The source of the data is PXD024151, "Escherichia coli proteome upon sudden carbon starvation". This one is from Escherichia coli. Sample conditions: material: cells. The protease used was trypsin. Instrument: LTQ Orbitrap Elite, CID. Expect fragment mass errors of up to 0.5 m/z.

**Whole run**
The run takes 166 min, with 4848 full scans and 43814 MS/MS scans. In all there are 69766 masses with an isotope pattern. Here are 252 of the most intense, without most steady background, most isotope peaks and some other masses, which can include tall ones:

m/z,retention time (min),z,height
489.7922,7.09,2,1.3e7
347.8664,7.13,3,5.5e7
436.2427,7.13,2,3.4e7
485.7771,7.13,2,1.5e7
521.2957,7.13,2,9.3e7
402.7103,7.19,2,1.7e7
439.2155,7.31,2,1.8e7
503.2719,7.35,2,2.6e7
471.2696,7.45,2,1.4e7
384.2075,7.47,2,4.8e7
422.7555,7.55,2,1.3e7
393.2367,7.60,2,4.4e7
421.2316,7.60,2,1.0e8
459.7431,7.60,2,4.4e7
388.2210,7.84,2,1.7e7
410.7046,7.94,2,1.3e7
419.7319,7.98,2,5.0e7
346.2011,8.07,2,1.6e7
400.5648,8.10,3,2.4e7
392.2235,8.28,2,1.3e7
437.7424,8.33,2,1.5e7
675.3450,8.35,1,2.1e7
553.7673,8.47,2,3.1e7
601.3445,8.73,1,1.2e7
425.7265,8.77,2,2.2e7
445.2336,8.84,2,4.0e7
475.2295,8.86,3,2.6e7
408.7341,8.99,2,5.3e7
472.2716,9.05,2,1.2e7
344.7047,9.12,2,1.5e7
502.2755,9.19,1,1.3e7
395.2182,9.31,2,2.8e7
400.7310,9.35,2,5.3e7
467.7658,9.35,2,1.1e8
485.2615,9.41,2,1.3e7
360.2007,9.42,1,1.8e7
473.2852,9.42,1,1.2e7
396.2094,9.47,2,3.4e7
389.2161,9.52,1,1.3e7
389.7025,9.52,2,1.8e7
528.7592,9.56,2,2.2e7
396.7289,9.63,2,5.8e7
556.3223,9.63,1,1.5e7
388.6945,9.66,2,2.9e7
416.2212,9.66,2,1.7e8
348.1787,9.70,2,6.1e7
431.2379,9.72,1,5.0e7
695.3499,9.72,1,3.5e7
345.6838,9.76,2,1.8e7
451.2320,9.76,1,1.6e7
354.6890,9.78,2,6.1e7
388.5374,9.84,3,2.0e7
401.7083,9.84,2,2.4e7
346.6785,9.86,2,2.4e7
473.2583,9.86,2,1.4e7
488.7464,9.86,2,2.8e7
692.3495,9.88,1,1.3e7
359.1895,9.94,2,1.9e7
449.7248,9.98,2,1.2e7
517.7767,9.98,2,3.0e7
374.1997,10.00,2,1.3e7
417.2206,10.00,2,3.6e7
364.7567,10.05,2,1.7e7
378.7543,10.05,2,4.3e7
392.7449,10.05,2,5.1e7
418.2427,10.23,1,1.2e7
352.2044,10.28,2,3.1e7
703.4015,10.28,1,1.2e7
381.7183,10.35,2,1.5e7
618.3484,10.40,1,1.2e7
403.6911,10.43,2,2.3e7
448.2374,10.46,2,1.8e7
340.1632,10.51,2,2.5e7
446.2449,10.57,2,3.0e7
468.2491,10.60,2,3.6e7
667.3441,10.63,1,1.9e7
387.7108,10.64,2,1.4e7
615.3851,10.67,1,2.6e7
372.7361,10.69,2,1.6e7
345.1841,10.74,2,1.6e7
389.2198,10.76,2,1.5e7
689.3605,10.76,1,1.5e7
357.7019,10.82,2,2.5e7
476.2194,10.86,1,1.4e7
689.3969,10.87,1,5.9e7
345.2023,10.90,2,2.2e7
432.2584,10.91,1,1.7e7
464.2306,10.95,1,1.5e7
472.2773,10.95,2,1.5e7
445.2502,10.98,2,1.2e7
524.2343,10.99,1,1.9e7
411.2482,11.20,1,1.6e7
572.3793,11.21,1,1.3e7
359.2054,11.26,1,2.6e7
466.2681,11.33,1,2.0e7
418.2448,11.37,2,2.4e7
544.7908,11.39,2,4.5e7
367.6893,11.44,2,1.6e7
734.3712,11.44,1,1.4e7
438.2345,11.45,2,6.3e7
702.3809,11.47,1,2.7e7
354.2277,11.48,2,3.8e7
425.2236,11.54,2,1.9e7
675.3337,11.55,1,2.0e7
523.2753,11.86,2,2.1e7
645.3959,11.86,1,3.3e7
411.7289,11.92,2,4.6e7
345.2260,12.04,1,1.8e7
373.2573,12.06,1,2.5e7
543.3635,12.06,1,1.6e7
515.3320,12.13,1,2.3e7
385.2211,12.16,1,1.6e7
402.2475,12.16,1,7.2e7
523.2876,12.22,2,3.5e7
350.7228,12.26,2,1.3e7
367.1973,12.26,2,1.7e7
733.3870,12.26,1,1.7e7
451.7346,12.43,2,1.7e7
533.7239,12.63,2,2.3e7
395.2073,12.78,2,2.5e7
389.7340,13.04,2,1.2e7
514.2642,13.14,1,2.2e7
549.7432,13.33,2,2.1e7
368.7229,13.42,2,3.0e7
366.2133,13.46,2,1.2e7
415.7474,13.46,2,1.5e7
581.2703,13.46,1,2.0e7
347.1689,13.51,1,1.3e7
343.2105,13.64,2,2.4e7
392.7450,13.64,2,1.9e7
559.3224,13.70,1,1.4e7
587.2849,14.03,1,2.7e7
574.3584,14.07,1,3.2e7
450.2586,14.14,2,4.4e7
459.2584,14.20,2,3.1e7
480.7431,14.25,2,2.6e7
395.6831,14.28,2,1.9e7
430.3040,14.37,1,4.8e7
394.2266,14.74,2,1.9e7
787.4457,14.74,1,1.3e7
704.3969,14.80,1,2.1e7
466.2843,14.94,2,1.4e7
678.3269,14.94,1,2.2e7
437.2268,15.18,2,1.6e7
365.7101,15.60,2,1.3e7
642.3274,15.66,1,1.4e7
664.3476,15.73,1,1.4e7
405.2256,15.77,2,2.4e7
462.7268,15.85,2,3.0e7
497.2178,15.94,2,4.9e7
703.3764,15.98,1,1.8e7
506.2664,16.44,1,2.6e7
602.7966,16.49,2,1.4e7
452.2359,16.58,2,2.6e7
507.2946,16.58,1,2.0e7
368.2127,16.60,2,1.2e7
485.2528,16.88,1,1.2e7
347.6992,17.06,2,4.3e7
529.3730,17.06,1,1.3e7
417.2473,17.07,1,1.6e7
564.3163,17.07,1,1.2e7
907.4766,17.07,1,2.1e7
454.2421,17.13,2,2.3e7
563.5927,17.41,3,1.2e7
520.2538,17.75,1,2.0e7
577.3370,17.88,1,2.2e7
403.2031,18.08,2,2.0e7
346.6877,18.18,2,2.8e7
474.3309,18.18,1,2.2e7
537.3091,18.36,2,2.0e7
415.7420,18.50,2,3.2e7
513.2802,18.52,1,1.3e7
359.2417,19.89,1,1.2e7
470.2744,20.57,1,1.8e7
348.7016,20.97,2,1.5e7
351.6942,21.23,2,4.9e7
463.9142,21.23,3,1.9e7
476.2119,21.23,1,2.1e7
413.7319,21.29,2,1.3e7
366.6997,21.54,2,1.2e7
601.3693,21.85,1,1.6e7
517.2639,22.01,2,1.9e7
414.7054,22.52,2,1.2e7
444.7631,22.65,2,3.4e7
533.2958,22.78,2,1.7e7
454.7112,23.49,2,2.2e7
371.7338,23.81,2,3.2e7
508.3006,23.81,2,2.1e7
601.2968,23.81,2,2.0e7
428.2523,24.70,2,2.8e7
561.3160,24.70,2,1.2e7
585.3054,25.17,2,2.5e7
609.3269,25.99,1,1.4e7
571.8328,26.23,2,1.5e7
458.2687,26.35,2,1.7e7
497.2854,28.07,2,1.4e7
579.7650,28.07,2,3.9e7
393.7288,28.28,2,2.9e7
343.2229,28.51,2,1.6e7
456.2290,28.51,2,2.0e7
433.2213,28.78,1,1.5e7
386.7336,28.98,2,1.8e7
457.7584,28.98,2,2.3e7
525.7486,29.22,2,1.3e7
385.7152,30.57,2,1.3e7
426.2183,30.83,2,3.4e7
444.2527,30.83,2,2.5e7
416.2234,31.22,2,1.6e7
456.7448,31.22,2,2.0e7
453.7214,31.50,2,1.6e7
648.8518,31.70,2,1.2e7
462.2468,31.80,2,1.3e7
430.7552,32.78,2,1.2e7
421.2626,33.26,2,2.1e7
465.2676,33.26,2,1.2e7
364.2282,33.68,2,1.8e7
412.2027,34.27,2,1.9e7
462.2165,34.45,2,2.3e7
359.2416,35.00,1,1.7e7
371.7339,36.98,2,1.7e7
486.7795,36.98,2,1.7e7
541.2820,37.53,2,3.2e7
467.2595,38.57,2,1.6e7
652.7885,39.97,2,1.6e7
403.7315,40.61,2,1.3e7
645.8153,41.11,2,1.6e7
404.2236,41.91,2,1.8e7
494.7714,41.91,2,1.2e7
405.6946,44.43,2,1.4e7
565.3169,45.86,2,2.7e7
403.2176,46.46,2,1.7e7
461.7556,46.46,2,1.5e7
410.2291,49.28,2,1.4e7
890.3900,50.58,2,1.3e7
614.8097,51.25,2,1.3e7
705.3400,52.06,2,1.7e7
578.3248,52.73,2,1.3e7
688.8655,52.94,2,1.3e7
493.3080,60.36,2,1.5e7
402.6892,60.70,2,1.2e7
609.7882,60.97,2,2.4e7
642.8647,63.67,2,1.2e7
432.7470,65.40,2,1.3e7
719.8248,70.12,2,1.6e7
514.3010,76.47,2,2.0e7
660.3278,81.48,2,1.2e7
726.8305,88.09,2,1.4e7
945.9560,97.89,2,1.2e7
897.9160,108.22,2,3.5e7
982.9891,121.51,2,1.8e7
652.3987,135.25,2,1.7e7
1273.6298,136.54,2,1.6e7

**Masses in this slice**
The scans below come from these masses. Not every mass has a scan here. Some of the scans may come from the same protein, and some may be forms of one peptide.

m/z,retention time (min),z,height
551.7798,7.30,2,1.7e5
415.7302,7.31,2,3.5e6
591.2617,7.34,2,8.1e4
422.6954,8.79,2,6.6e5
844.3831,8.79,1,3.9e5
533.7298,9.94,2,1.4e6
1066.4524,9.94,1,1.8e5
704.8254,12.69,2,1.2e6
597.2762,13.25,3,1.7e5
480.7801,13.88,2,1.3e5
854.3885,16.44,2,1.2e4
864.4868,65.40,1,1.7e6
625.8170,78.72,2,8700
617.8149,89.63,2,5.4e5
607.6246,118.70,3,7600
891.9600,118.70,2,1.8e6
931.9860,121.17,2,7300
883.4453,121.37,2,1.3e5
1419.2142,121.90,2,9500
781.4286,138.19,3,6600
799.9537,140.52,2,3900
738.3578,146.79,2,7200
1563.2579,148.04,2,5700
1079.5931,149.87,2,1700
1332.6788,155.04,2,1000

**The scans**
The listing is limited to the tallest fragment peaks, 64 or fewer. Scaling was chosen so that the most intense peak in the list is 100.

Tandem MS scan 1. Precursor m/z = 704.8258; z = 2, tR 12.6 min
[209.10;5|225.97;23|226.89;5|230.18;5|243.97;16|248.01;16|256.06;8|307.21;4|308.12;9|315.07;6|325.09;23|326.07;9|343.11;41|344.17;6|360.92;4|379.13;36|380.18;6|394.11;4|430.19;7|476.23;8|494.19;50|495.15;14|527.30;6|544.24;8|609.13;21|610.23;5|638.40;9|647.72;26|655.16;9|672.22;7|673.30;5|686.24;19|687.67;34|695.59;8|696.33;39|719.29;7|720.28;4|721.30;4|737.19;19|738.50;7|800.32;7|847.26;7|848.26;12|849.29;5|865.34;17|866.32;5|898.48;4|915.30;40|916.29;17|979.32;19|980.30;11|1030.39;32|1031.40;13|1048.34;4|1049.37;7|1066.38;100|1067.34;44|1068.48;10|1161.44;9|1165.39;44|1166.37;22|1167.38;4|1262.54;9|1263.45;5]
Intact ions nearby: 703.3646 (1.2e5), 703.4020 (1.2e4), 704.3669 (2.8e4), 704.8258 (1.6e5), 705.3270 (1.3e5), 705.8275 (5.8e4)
Potential peptides:
- DKVSNQQDDMTK - 99%
Protein: Translation initiation factor IF-2 (infB, P0A706)
Fragment matches:
y9	1066.38
y4	494.19
y9 isotope	1067.34
y10	1165.39
b3	343.11
b8	915.30
y3	379.13
b9	1030.39
y11 2+	647.72
b2-H2O	225.97
b3-H2O	325.09
y10 isotope	1166.37
y5	609.13
y6	737.19
y8	979.32
b8 isotope	916.29
y7	865.34
y2	248.01
b2	243.97
y4 isotope	495.15
b9 isotope	1031.40
y7-NH3	848.26
y8 isotope	980.30
y11-H2O 2+	638.40
b10	1161.44
b6-NH3	655.16
b11	1262.54
p-H2O 2+	695.59
b5	544.24
b4	430.19
y9-NH3	1049.37
b6	672.22
y7-H2O	847.26
b7	800.32
y6-H2O	719.29
a3	315.07
b5-NH3	527.30
y3 isotope	380.18
y2-H2O	230.18
y7-NH3 isotope	849.29
y7 isotope	866.32
y5 isotope	610.23
b11 isotope	1263.45
y9-H2O	1048.34

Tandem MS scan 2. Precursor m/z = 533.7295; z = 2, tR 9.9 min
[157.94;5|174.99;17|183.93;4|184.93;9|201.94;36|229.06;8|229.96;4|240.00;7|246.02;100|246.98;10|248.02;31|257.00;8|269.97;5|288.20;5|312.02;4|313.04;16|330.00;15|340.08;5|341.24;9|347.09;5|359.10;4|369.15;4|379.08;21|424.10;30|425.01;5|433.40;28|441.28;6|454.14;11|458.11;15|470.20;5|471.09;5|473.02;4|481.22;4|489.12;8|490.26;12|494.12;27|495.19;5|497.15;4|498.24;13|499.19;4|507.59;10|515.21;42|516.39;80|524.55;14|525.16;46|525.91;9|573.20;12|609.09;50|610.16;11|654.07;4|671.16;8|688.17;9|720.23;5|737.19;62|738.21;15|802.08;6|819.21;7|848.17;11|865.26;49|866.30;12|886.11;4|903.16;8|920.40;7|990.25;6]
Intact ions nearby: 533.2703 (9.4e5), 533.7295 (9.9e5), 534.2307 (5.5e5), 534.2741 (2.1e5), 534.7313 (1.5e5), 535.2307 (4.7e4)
Against scan 1, the neutral mass is about 342.19 Da lighter. The peaks in common include that scan's y2, y3, y4, y5, y6 and y7. Shifted by that mass: scan 1's b5 to 201.94 (b2 here), b6 to 330.00 (b3 here), b7 to 458.11 (b4 here), b8 to 573.20 (b5 here), b9 to 688.17 (b6 here).
Potential peptides:
- SNQQDDMTK - 99%
Protein: Translation initiation factor IF-2 (infB, P0A706)
Fragment matches:
y6	737.19
y5	609.09
y7	865.26
p-H2O 2+	525.16
b2	201.94
y2	248.02
y7-H2O 2+	424.10
y7 2+	433.40
y4	494.12
y3	379.08
b3-NH3	313.04
b4	458.11
y6 isotope	738.21
b3	330.00
y7 isotope	866.30
y8 2+	490.26
b5	573.20
y5 isotope	610.16
y7-NH3	848.17
b6	688.17
b2-NH3	184.93
b8-NH3	903.16
b6-NH3	671.16
b7	819.21
b7-NH3	802.08
y6-NH3	720.23
y4 isotope	495.19
b3-H2O	312.02
b2-H2O	183.93
y6 2+	369.15

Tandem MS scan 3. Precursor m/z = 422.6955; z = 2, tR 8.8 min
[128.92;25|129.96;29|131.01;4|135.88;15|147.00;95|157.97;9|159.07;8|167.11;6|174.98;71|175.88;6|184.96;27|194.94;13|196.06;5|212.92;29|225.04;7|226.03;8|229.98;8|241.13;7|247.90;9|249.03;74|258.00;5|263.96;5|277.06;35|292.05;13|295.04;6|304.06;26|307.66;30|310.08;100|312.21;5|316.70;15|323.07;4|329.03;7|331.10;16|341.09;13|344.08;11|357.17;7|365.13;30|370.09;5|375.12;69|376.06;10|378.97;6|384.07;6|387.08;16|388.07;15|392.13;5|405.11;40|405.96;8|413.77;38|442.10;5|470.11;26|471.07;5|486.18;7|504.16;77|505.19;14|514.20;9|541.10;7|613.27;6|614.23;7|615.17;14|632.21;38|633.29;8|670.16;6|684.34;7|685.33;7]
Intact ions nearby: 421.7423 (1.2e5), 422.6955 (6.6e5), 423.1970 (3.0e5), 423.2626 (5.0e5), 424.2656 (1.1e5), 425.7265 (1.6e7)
Potential peptides:
- DPQEAER - 99%
Protein: Translation initiation factor IF-2 (infB, P0A706)
Fragment matches:
y4	504.16
y1	174.98
y3	375.12
p-H2O 2+	413.77
y5	632.21
y6 2+	365.13
b2	212.92
a2	184.96
b4	470.11
y2	304.06
y5 2+	316.70
y5-NH3	615.17
y4 isotope	505.19
b3	341.09
b2-H2O	194.94
y3 isotope	376.06
y1-NH3	157.97
y5 isotope	633.29
y3-H2O	357.17
b5	541.10
y5-H2O	614.23
y4-H2O	486.18
b6	670.16
a4	442.10
b4 isotope	471.07
b3-H2O	323.07

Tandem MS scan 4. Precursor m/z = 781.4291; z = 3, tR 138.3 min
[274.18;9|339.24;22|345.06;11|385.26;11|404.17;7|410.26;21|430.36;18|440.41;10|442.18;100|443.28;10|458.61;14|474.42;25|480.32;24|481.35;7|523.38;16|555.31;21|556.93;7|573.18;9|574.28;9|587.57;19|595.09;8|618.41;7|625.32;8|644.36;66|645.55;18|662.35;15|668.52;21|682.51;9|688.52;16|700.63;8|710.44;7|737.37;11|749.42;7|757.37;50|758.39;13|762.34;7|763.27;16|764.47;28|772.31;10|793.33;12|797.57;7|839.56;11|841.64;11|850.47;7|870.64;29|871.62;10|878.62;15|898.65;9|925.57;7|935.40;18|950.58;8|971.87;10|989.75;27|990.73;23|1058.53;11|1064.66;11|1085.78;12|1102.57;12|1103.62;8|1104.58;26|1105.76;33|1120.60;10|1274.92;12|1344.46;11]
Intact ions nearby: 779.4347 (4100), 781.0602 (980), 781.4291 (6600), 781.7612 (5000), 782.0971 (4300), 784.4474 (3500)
Potential peptides:
- AAMSGMLSPELKQQIIGLAEVR - 90%
Protein: Translation initiation factor IF-2 (infB, P0A706)
Fragment matches:
y6	644.36
y7	757.37
y8	870.64
y4	474.42
y5	587.57
b18 2+	935.40
y6 isotope	645.55
b7	662.35
b17 2+	878.62
y7 isotope	758.39
b15 2+	793.33
y3-H2O	385.26
y8 isotope	871.62
y2 or b3	274.18
y14 2+	797.57
b8	749.42

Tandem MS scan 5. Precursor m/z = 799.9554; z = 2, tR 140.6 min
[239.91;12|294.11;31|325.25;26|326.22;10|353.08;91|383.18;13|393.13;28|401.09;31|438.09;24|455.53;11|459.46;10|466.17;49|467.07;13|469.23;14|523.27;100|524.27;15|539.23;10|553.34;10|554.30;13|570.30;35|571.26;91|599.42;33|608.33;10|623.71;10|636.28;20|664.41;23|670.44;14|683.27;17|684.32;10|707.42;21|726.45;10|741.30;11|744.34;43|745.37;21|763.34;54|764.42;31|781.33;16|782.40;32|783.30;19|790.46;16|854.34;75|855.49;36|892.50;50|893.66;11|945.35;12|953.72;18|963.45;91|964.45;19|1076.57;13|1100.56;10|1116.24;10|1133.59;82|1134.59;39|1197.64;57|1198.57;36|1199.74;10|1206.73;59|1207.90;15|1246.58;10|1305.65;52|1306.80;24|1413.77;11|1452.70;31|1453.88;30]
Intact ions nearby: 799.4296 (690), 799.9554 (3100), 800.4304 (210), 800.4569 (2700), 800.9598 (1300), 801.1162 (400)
Potential peptides:
- (pyro)-QQIIGLAEVRDVFK - 99%
Protein: Translation initiation factor IF-2 (infB, P0A706)
Fragment matches:
b5	523.27
b3	353.08
y8	963.45
y10	1133.59
y6	763.34
b12	1305.65
y7	892.50
b4	466.17
y13 2+	744.34
y10 isotope	1134.59
b13	1452.70
y2	294.11
y6 isotope	764.42
b13 isotope	1453.88
y3	393.13
a3	325.25
b12 isotope	1306.80
y5	664.41
b7	707.42
b6	636.28
y8 isotope	964.45
b5 isotope	524.27
b4 isotope	467.07
y9	1076.57
b2	239.91
y7 isotope	893.66
y11 2+	623.71
y9 2+	539.23
y11	1246.58
a6	608.33

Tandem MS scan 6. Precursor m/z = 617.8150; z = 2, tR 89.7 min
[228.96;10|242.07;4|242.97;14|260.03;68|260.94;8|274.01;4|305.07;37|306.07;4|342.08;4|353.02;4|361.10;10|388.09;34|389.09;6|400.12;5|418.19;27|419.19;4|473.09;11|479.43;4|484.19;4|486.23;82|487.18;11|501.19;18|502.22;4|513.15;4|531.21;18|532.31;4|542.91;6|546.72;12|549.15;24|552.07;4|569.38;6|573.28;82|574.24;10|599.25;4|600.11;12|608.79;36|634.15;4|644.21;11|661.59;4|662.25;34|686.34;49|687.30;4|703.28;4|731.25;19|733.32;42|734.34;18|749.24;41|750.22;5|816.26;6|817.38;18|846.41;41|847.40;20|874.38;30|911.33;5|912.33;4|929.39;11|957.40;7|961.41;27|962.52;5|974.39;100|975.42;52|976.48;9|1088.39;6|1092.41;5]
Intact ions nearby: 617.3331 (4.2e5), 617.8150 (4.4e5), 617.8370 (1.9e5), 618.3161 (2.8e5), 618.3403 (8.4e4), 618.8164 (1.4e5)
Potential peptides:
- AAMSGMLSPELK - 99%
Protein: Translation initiation factor IF-2 (infB, P0A706)
Fragment matches:
y4	486.23
y5	573.28
y2	260.03
y6	686.34
b9	846.41
b8	749.24
p-H2O 2+	608.79
b7	662.25
y8	874.38
b5	418.19
y9	961.41
b6	549.15
b9 isotope	847.40
b8-H2O	731.25
y7	817.38
b6-H2O	531.21
y10 2+	546.72
y4 isotope	487.18
b7-H2O	644.21
b4	361.10
y5 isotope	574.24
b10-H2O	957.40
b11	1088.39
b8 isotope	750.22
y10	1092.41
b5-H2O	400.12
y9 isotope	962.52
y6 isotope	687.30
y2-H2O	242.07
b3	274.01
b5 isotope	419.19
b6-H2O isotope	532.31

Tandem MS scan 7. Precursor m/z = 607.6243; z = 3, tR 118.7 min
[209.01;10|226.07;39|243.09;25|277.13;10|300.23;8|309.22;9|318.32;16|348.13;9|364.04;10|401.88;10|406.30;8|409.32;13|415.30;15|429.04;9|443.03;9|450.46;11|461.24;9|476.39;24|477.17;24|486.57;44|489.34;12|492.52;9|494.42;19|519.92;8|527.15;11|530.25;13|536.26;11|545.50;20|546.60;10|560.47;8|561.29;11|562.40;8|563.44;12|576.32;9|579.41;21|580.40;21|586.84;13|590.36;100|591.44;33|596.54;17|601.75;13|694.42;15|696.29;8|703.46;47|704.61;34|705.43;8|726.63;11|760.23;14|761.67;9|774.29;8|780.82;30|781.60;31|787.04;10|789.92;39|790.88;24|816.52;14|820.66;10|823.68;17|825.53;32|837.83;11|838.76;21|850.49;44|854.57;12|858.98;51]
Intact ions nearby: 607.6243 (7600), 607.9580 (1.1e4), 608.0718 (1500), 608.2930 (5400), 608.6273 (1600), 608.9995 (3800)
Potential peptides:
- NGAGIENYNFITTAGLK with a calcium ion in place of two protons (+37.947 Da) (unlocalised) - 90%
Protein: Protease 7 (ompT, P09169) (or a close relative)
Fragment matches:
y6	590.36
y7	703.46
b9 2+	486.57
y8	850.49
y14 2+	789.92
b3-NH3	226.07
y6 isotope	591.44
y15 2+	825.53
b15 2+	781.60
b3	243.09
y5	489.34
b16 2+	837.83
y13 2+	761.67
b4 or y3-NH3	300.23

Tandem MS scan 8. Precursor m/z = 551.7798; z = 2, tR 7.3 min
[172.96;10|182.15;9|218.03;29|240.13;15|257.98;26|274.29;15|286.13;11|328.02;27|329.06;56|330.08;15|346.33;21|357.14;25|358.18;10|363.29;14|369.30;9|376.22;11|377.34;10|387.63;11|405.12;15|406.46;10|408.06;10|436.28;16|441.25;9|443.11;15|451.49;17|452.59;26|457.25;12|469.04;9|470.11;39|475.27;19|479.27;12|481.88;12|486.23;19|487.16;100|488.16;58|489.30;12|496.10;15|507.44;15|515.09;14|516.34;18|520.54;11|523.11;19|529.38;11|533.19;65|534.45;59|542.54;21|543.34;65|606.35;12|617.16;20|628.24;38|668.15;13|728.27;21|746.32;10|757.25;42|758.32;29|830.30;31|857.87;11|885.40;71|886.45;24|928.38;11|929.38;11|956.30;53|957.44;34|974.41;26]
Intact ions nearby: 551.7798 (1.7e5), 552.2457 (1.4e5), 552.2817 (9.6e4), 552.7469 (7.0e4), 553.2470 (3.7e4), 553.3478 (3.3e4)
Potential peptides:
- AEREAAEQAK - 99%
Protein: Translation initiation factor IF-2 (infB, P0A706)
Fragment matches:
b8	885.40
a3	329.06
b9	956.30
b7	757.25
b6	628.24
b9 isotope	957.44
y2	218.03
b3	357.14
b8 isotope	886.45
y3	346.33
y7-H2O	728.27
y6	617.16
y4	475.27
b4	486.23
y9 2+	516.34
a2	172.96
y7	746.32
b4-NH3	469.04

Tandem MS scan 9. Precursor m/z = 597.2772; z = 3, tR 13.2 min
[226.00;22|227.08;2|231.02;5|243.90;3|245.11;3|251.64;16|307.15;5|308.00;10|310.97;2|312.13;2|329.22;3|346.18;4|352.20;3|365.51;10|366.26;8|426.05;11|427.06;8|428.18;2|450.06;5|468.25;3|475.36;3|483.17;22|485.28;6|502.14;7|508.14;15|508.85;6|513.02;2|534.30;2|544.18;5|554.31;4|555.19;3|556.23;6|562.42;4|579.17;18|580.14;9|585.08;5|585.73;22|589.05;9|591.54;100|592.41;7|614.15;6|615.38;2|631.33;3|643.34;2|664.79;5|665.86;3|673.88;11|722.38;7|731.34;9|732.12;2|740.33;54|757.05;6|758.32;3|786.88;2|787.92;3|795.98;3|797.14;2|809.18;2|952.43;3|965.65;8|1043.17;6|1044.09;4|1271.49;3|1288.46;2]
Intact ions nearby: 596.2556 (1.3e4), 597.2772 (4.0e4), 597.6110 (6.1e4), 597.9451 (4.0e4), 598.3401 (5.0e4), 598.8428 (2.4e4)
Potential peptides:
- QAEDESDREVEGGRGR - 90%
Protein: Translation initiation factor IF-2 (infB, P0A706)
Fragment matches:
p-H2O 3+	591.54
y5 2+	251.64
y9 2+	508.14
b4-H2O	426.05
y7 2+	365.51
y13 2+	731.34
y5	502.14
b5-NH3	556.23
y5-NH3	485.28
y14 2+	795.98
b7-NH3	758.32
y6	631.33
b3	329.22
b11	1288.46

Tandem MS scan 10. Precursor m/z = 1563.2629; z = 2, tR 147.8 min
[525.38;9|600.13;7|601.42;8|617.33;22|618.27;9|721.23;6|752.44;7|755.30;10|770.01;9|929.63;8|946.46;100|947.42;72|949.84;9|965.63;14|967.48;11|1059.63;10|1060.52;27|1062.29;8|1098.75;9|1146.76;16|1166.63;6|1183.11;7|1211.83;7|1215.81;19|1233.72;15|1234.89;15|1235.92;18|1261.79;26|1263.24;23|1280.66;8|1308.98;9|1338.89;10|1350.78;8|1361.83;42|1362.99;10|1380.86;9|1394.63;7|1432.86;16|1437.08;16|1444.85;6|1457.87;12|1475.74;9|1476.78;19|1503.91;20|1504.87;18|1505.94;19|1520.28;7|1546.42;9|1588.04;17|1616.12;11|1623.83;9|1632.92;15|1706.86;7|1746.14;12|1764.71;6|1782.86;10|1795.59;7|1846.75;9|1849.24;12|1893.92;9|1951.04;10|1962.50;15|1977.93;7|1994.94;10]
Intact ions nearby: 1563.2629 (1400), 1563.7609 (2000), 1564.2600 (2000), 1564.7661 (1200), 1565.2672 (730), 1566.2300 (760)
Potential peptides:
- EGNPIESQFNYTLEAAQSSLPMTPMTLR - 90%
Protein: Lipoprotein NlpE (nlpE, P40710)
Fragment matches:
y8	946.46
y8 isotope	947.42
y12	1361.83
b11-H2O	1261.79
y5	617.33
y14	1503.91
y11-H2O	1215.81
b13-NH3	1476.78
y14 isotope	1504.87
y10	1146.76
y13	1432.86
y22-H2O 2+	1234.89
y15	1632.92
y11	1233.72
y16	1746.14
y9	1059.63
y12 isotope	1362.99
b12	1380.86
y5 isotope	618.27
b10-H2O	1098.75
b13-H2O	1475.74
y8-NH3	929.63
y14 2+	752.44

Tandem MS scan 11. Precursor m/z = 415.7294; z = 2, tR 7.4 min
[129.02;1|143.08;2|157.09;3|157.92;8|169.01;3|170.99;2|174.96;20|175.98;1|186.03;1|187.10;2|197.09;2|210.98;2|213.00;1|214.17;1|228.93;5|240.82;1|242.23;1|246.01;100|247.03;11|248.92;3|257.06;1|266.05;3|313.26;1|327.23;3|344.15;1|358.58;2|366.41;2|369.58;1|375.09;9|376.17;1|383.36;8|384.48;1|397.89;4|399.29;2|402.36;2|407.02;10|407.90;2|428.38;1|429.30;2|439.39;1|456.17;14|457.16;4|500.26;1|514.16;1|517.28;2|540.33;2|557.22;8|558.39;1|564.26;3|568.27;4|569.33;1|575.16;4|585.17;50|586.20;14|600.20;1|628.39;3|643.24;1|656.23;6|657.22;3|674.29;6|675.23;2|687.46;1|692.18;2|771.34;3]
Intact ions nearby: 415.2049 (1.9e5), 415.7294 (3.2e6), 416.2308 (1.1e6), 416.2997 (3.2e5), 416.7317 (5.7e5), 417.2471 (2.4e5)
Potential peptides:
- RVAEEAR - 90%
- RAVEEAR - 5%
Protein: Translation initiation factor IF-2 (infB, P0A706)
Fragment matches (top candidate):
y2	246.01
b5	585.17
y1	174.96
b4	456.17
b5 isotope	586.20
y3	375.09
y1-NH3	157.92
a5 or y5-H2O	557.22
y6	674.29
y5	575.16
b5-NH3	568.27
b4 isotope	457.16
y1-H2O	157.09
b3	327.23
y6 isotope	675.23
y3 isotope	376.17
b5-NH3 isotope	569.33

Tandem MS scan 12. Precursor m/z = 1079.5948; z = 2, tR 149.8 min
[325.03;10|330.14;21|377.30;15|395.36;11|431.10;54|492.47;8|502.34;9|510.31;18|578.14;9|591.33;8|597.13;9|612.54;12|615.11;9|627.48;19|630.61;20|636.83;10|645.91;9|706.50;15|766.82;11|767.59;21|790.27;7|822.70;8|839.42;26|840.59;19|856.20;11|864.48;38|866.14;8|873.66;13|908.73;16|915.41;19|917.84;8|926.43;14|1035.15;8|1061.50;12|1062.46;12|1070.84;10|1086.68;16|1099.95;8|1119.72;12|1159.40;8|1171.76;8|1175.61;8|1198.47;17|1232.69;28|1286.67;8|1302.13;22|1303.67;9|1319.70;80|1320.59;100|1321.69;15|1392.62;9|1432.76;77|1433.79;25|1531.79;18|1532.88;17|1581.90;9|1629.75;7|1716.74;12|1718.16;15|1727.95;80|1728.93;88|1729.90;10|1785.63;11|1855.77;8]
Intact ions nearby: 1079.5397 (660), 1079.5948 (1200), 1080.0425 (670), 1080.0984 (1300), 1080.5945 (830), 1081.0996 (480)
Potential peptides:
- (fo)-STLTPVVISNMDEIKELIK - 90%
Protein: PTS system glucose-specific EIIA component (crr, P69783)
Fragment matches:
y15 isotope	1728.93
y11	1319.70
y15	1727.95
y12	1432.76
b4	431.10
y15 2+	864.48
y10	1232.69
b8	839.42
y12 isotope	1433.79
b3	330.14
b6	627.48
b5-H2O	510.31
y13	1531.79
y13 isotope	1532.88
b9	926.43
p-H2O 2+	1070.84
y4	502.34
b12	1286.67
b11	1171.76

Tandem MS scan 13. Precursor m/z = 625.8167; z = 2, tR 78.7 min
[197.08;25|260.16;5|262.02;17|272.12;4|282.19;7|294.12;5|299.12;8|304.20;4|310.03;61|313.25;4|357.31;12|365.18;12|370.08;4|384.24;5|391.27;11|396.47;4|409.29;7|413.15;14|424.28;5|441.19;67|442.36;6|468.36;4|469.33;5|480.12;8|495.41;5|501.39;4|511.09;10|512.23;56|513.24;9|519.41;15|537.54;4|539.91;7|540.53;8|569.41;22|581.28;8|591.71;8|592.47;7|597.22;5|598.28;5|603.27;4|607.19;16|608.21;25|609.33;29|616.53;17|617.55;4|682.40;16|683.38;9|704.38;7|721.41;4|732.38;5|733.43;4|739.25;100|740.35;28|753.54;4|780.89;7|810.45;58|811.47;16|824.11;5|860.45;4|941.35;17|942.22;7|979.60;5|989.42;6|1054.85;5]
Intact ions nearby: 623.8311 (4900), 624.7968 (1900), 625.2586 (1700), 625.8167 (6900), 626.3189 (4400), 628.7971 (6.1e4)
Potential peptides:
- (+26)-LGLMAGYQESR - 90%
Protein: Protease 7 (ompT, P09169)
Fragment matches:
y6	739.25
b4	441.19
b3	310.03
y7	810.45
b5	512.23
y6 isotope	740.35
b2	197.08
b6	569.41
p-H2O 2+	616.53
y2	262.02
y8	941.35
y7 isotope	811.47
y5	682.40
a4	413.15
y3	391.27
y5 isotope	683.38
b5 isotope	513.24
y8 isotope	942.22
a3	282.19
a7	704.38
b9	989.42
b4 isotope	442.36
b7	732.38
b8	860.45
y6 2+	370.08
y6-H2O	721.41

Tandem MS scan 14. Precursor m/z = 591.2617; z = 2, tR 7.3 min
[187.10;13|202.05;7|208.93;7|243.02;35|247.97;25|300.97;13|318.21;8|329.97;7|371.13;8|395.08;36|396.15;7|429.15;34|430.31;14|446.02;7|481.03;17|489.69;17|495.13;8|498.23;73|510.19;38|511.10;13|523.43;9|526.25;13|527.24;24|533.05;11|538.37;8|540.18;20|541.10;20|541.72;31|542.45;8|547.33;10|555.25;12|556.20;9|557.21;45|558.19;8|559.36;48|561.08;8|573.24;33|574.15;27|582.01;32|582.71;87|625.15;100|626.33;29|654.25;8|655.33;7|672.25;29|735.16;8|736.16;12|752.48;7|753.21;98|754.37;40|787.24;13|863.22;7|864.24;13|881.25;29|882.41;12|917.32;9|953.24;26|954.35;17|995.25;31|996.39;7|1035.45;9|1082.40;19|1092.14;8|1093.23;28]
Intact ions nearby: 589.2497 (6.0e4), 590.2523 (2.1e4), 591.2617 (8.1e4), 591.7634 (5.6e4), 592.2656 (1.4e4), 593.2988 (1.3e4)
Against scan 1, the neutral mass is about 227.13 Da lighter. The peaks in common include that scan's y2. Moved by the same mass: that scan's b11 to 1035.45 (b9 here), y6 to 510.19 (y4 here).
Potential peptides:
- VSNQQDDM(ox)TK - 99%
Protein: Translation initiation factor IF-2 (infB, P0A706)
Fragment matches:
y5	625.15
y6	753.21
p-H2O 2+	582.71
y8 2+	498.23
b5	557.21
y6 isotope	754.37
y4	510.19
y3	395.08
b4	429.15
y8	995.25
y9 2+	541.72
y7	881.25
b6	672.25
y5 isotope	626.33
y2	247.97
b5-NH3	540.18
y9	1082.40
b7	787.24
y4 isotope	511.10
y7-NH3	864.24
b2	187.10
b3	300.97
y6-NH3	736.16
y7 isotope	882.41
b9	1035.45
b8-NH3	917.32
b5 isotope	558.19
y6-H2O	735.16
b6-H2O	654.25
y8 isotope	996.39
y7-H2O	863.22
y3 isotope	396.15

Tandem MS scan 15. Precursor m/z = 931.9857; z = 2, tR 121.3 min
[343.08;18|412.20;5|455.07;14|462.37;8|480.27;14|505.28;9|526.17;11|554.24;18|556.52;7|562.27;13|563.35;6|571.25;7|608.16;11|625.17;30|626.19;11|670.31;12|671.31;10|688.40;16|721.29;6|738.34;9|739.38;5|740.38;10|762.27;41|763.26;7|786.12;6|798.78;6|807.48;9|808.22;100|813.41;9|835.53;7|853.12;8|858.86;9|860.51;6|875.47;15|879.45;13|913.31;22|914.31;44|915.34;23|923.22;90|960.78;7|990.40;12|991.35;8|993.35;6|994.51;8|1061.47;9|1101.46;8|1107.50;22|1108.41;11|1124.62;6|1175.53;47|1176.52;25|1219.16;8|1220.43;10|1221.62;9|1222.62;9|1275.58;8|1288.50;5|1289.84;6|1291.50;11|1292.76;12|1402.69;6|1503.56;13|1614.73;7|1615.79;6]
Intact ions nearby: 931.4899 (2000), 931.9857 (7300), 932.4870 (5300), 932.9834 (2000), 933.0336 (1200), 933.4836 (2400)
Potential peptides:
- FTPDNINADISLGTLSGK - 99%
Protein: Protease 7 (ompT, P09169)
Fragment matches:
y16 2+	808.22
p-H2O 2+	923.22
y12	1175.53
y8	762.27
y12 isotope	1176.52
b6	688.40
y9	875.47
y6	562.27
b6-H2O	670.31
y10	990.40
y11	1061.47
y5	505.28
y10 isotope	991.35
b10	1101.46
y8 isotope	763.26
y16	1614.73
y16 isotope	1615.79
y14	1402.69
y6 isotope	563.35
y13	1288.50

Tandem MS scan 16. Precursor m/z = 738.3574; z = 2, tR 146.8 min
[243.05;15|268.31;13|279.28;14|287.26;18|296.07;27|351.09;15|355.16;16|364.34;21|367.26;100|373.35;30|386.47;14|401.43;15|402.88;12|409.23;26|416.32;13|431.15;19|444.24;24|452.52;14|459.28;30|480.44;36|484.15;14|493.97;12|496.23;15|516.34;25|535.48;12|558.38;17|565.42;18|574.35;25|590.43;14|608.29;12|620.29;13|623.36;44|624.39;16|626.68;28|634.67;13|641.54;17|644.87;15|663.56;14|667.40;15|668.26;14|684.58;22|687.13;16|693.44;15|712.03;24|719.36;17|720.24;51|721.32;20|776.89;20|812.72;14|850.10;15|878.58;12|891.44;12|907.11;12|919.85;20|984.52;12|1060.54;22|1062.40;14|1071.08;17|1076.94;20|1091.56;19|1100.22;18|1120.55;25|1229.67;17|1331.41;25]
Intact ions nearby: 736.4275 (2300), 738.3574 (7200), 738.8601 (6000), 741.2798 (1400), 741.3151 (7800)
Potential peptides: no peptide assigned

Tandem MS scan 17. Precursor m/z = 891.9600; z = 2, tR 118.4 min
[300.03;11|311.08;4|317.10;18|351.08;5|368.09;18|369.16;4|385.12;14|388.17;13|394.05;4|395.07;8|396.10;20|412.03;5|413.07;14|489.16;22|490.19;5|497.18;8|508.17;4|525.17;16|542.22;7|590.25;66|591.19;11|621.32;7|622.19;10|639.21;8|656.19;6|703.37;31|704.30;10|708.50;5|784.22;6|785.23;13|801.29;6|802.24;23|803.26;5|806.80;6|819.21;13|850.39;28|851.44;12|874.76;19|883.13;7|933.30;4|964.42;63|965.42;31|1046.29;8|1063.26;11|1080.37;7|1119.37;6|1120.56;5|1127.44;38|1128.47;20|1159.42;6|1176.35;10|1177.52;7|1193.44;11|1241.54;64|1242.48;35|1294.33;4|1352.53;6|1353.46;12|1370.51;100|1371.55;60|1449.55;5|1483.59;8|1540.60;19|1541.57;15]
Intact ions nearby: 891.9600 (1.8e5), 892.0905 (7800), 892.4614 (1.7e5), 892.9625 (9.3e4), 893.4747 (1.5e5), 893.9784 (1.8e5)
Compared with scan 7, the neutral mass is about 37.95 Da lighter. Shared peaks include that scan's y5, y6, y7 and y8.
Potential peptides:
- NGAGIENYNFITTAGLK - 99%
Protein: Protease 7 (ompT, P09169) (or a close relative)
Fragment matches:
y12	1370.51
y6	590.25
y11	1241.54
y9	964.42
y12 isotope	1371.55
y10	1127.44
y11 isotope	1242.48
y7	703.37
y9 isotope	965.42
y8	850.39
b8-NH3	802.24
y5	489.16
y10 isotope	1128.47
b5-NH3	396.10
y14	1540.60
y3	317.10
b6-NH3	525.17
y14 isotope	1541.57
b5	413.07
a5	385.12
b8	819.21
y4	388.17
y8 isotope	851.44
y12-NH3	1353.46
b10-NH3	1063.26
b4	300.03
y6 isotope	591.19
b11	1193.44
b11-NH3	1176.35
y7 isotope	704.30
b7-NH3	639.21
b5-H2O	395.07
y13	1483.59
b10	1080.37
y11 2+	621.32
b6	542.22
b11-NH3 isotope	1177.52
b8-H2O	801.29
y12-H2O	1352.53
b7	656.19
b8-NH3 isotope	803.26
b14-NH3	1449.55
y5 isotope	490.19
b9	933.30

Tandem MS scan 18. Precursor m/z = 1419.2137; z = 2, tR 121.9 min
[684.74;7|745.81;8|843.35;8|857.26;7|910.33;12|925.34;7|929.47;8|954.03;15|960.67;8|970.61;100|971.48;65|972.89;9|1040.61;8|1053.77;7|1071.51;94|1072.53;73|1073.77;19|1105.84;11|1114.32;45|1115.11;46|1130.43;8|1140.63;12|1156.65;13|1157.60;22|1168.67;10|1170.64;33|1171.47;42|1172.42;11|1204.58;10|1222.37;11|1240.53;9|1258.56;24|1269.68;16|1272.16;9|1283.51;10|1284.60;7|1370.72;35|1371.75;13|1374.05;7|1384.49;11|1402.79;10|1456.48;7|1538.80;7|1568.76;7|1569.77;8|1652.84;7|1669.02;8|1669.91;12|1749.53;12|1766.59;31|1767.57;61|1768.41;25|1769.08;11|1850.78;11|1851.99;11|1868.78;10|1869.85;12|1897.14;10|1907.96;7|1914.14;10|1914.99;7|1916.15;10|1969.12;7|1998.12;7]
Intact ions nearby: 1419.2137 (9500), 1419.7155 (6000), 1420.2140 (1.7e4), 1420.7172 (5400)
Potential peptides:
- (pyro)-QANVSQPDTPFGGGQTVVTPQTQIDLR - 90%
Protein: Flagellar P-ring protein (flgI, P58203)
Fragment matches:
y8	970.61
y9	1071.51
y9 isotope	1072.53
y8 isotope	971.48
y21 2+	1114.32
y12	1370.72
y10	1170.64
y11	1269.68
y12 isotope	1371.75
y16	1669.91
b19-NH3	1850.78
y18	1914.14
b11	1168.67
b16 isotope	1569.77
y18 isotope	1914.99
b16	1568.76
y16-NH3	1652.84
y14-NH3	1538.80
y19-NH3	1998.12

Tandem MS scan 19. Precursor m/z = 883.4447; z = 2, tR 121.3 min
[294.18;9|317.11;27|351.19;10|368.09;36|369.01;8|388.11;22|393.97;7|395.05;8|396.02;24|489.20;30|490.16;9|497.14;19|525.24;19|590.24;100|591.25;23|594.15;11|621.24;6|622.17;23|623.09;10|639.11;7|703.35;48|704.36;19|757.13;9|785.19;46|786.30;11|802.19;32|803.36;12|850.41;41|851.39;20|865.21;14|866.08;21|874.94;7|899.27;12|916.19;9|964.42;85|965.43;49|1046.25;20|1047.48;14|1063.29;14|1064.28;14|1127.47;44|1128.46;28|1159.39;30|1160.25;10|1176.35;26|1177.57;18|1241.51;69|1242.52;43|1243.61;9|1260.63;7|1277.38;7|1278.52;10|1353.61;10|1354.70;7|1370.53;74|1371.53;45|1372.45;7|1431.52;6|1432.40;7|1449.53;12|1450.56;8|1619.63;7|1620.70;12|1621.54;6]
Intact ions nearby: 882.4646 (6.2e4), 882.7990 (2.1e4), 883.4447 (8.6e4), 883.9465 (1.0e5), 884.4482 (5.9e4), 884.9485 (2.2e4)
Relative to scan 17, the neutral mass is about 17.03 Da lighter. Shared peaks include that scan's y5, y6, y7, y8, y9, y10, y11 and y12. Shifted by that mass: scan 17's b5 to 396.02, b6 to 525.24, b7 to 639.11, b8 to 802.19, b9 to 916.19.
Potential peptides:
- N(-nh3)GAGIENYNFITTAGLK - 70%
- something unlisted - 30%
Protein: Protease 7 (ompT, P09169) (or a close relative), if the peptide is right
Fragment matches:
y6	590.24
y9	964.42
y12	1370.53
y11	1241.51
y9 isotope	965.43
y7	703.35
b8-NH3	785.19
y12 isotope	1371.53
y10	1127.47
y11 isotope	1242.52
y8	850.41
a5	368.09
b8	802.19
y5	489.20
b11-NH3	1159.39
y10 isotope	1128.46
y3	317.11
b11	1176.35
b5	396.02
b7-NH3	622.17
y6 isotope	591.25
y4	388.11
b10-NH3	1046.25
y8 isotope	851.39
y7 isotope	704.36
a6	497.14
b6	525.24
b10	1063.29
b14	1449.53
b8 isotope	803.36
b9-NH3	899.27
b8-NH3 isotope	786.30
b11-NH3 isotope	1160.25
b7-NH3 isotope	623.09
y12-NH3	1353.61
b9	916.19
y5 isotope	490.16
b14 isotope	1450.56
b7	639.11
b12	1277.38
y12-NH3 isotope	1354.70
b16	1619.63
b14-NH3	1432.40
b14-H2O	1431.52

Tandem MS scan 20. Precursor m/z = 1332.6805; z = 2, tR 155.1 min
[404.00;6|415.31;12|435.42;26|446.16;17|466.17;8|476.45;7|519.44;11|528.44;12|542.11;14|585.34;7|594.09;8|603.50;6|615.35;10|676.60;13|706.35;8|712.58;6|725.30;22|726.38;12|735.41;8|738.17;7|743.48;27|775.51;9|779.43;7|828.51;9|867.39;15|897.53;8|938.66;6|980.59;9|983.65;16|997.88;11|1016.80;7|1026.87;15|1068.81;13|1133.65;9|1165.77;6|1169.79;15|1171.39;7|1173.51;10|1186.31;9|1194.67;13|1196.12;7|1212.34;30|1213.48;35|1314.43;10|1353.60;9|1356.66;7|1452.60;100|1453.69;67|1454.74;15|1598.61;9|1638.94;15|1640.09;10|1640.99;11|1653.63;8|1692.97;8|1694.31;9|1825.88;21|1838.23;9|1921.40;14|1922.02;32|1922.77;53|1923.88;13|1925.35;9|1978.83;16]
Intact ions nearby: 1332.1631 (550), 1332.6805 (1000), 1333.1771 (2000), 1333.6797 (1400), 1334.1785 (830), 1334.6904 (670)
Potential peptides:
- ALLTESQPWWPADWGSYAGLFIR - 90%
Protein: Catalase-peroxidase 1 (katG1, Q7A978) (or a close relative)
Fragment matches:
y13	1452.60
y13 isotope	1453.69
y16	1922.02
b7	743.48
y3	435.42
b16	1825.88
y9	983.65
y14	1638.94
y10	1169.79
y6	676.60
b10-H2O	1194.67
b5	528.44
y14 isotope	1640.09
b6	615.35
y19 2+	1133.65
y17-H2O 2+	1016.80

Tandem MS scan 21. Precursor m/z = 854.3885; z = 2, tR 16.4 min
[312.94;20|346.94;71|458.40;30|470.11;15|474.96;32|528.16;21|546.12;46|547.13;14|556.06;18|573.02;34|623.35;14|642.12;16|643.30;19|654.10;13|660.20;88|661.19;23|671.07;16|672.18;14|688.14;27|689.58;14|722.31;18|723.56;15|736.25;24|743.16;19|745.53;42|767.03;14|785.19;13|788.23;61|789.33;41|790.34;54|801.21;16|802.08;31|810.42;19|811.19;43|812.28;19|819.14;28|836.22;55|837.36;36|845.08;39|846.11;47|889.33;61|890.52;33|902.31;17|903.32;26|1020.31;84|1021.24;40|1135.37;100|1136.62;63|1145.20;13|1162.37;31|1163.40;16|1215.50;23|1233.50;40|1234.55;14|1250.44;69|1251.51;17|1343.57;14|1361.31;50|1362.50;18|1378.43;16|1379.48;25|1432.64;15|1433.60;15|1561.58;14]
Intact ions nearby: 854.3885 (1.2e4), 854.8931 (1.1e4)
Relative to scan 2, this peptide measures about 641.32 Da heavier. Shared peaks include scan 2's b5, b6 and b7. Shifted by that mass: scan 2's y2 to 889.33 (y8 here), y3 to 1020.31 (y9 here), y4 to 1135.37 (y10 here), y5 to 1250.44 (y11 here), y6 to 1378.43 (y12 here).
Potential peptides:
- SNQQDDMTKNAQAEK - 99%
Protein: Translation initiation factor IF-2 (infB, P0A706)
Fragment matches:
y10	1135.37
y6	660.20
y9	1020.31
y3	346.94
y11	1250.44
y8	889.33
y7	788.23
b12	1361.31
y5	546.12
y14 2+	811.19
y9 isotope	1021.24
b11	1233.50
p-H2O 2+	845.08
b5	573.02
y8 isotope	890.52
y4	474.96
b10	1162.37
b7	819.14
b6	688.14
y6 isotope	661.19
y5-H2O	528.16
b3-NH3	312.94
b5-NH3	556.06
b12 isotope	1362.50
y11 isotope	1251.51
b6-NH3	671.07
b7-H2O	801.21
y6-H2O	642.12
y12	1378.43
b10 isotope	1163.40
y5 isotope	547.13
b14	1561.58
y12 2+	689.58
b11 isotope	1234.55
b10-NH3	1145.20

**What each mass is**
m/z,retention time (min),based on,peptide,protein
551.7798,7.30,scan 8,AEREAAEQAK,infB
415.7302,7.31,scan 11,RVAEEAR,infB
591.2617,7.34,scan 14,VSNQQDDM(ox)TK,infB
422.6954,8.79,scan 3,DPQEAER,infB
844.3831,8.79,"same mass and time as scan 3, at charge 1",DPQEAER,infB
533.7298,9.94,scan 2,SNQQDDMTK,infB
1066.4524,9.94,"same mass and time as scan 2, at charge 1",SNQQDDMTK,infB
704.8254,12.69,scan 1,DKVSNQQDDMTK,infB
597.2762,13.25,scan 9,QAEDESDREVEGGRGR,infB
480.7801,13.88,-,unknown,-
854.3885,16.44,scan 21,SNQQDDMTKNAQAEK,infB
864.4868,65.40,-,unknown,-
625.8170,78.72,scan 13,(+26)-LGLMAGYQESR,ompT
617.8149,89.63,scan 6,AAMSGMLSPELK,infB
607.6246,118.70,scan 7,NGAGIENYNFITTAGLK with a calcium ion in place of two protons (+37.947 Da); the site is not settled,ompT (or a close relative)
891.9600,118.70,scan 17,NGAGIENYNFITTAGLK,ompT (or a close relative)
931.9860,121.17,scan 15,FTPDNINADISLGTLSGK,ompT
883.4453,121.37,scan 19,N(-nh3)GAGIENYNFITTAGLK (uncertain),"ompT (or a close relative), if the peptide is right"
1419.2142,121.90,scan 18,(pyro)-QANVSQPDTPFGGGQTVVTPQTQIDLR,flgI
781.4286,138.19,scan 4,AAMSGMLSPELKQQIIGLAEVR,infB
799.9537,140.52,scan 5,(pyro)-QQIIGLAEVRDVFK,infB
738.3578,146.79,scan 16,unknown,-
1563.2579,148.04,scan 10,EGNPIESQFNYTLEAAQSSLPMTPMTLR,nlpE
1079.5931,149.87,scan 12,(fo)-STLTPVVISNMDEIKELIK,crr
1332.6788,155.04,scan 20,ALLTESQPWWPADWGSYAGLFIR,katG1 (or a close relative)

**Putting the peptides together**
- Scans 1, 2, 3, 4, 5, 6, 8, 9, 11, 14 and 21: 11 peptides of Translation initiation factor IF-2 (infB, P0A706). These scans cover residues 95-101, 132-141, 156-173, 201-207, 238-253 and 780-805 of its 890 residues.
- Scans 7, 13, 15 and 17: 3 peptides of Protease 7 (ompT, P09169). These scans cover residues 27-44, 148-158 and 298-314 of its 317 residues. 1 of the peptides could also come from a close relative. Scan 19 may belong here too.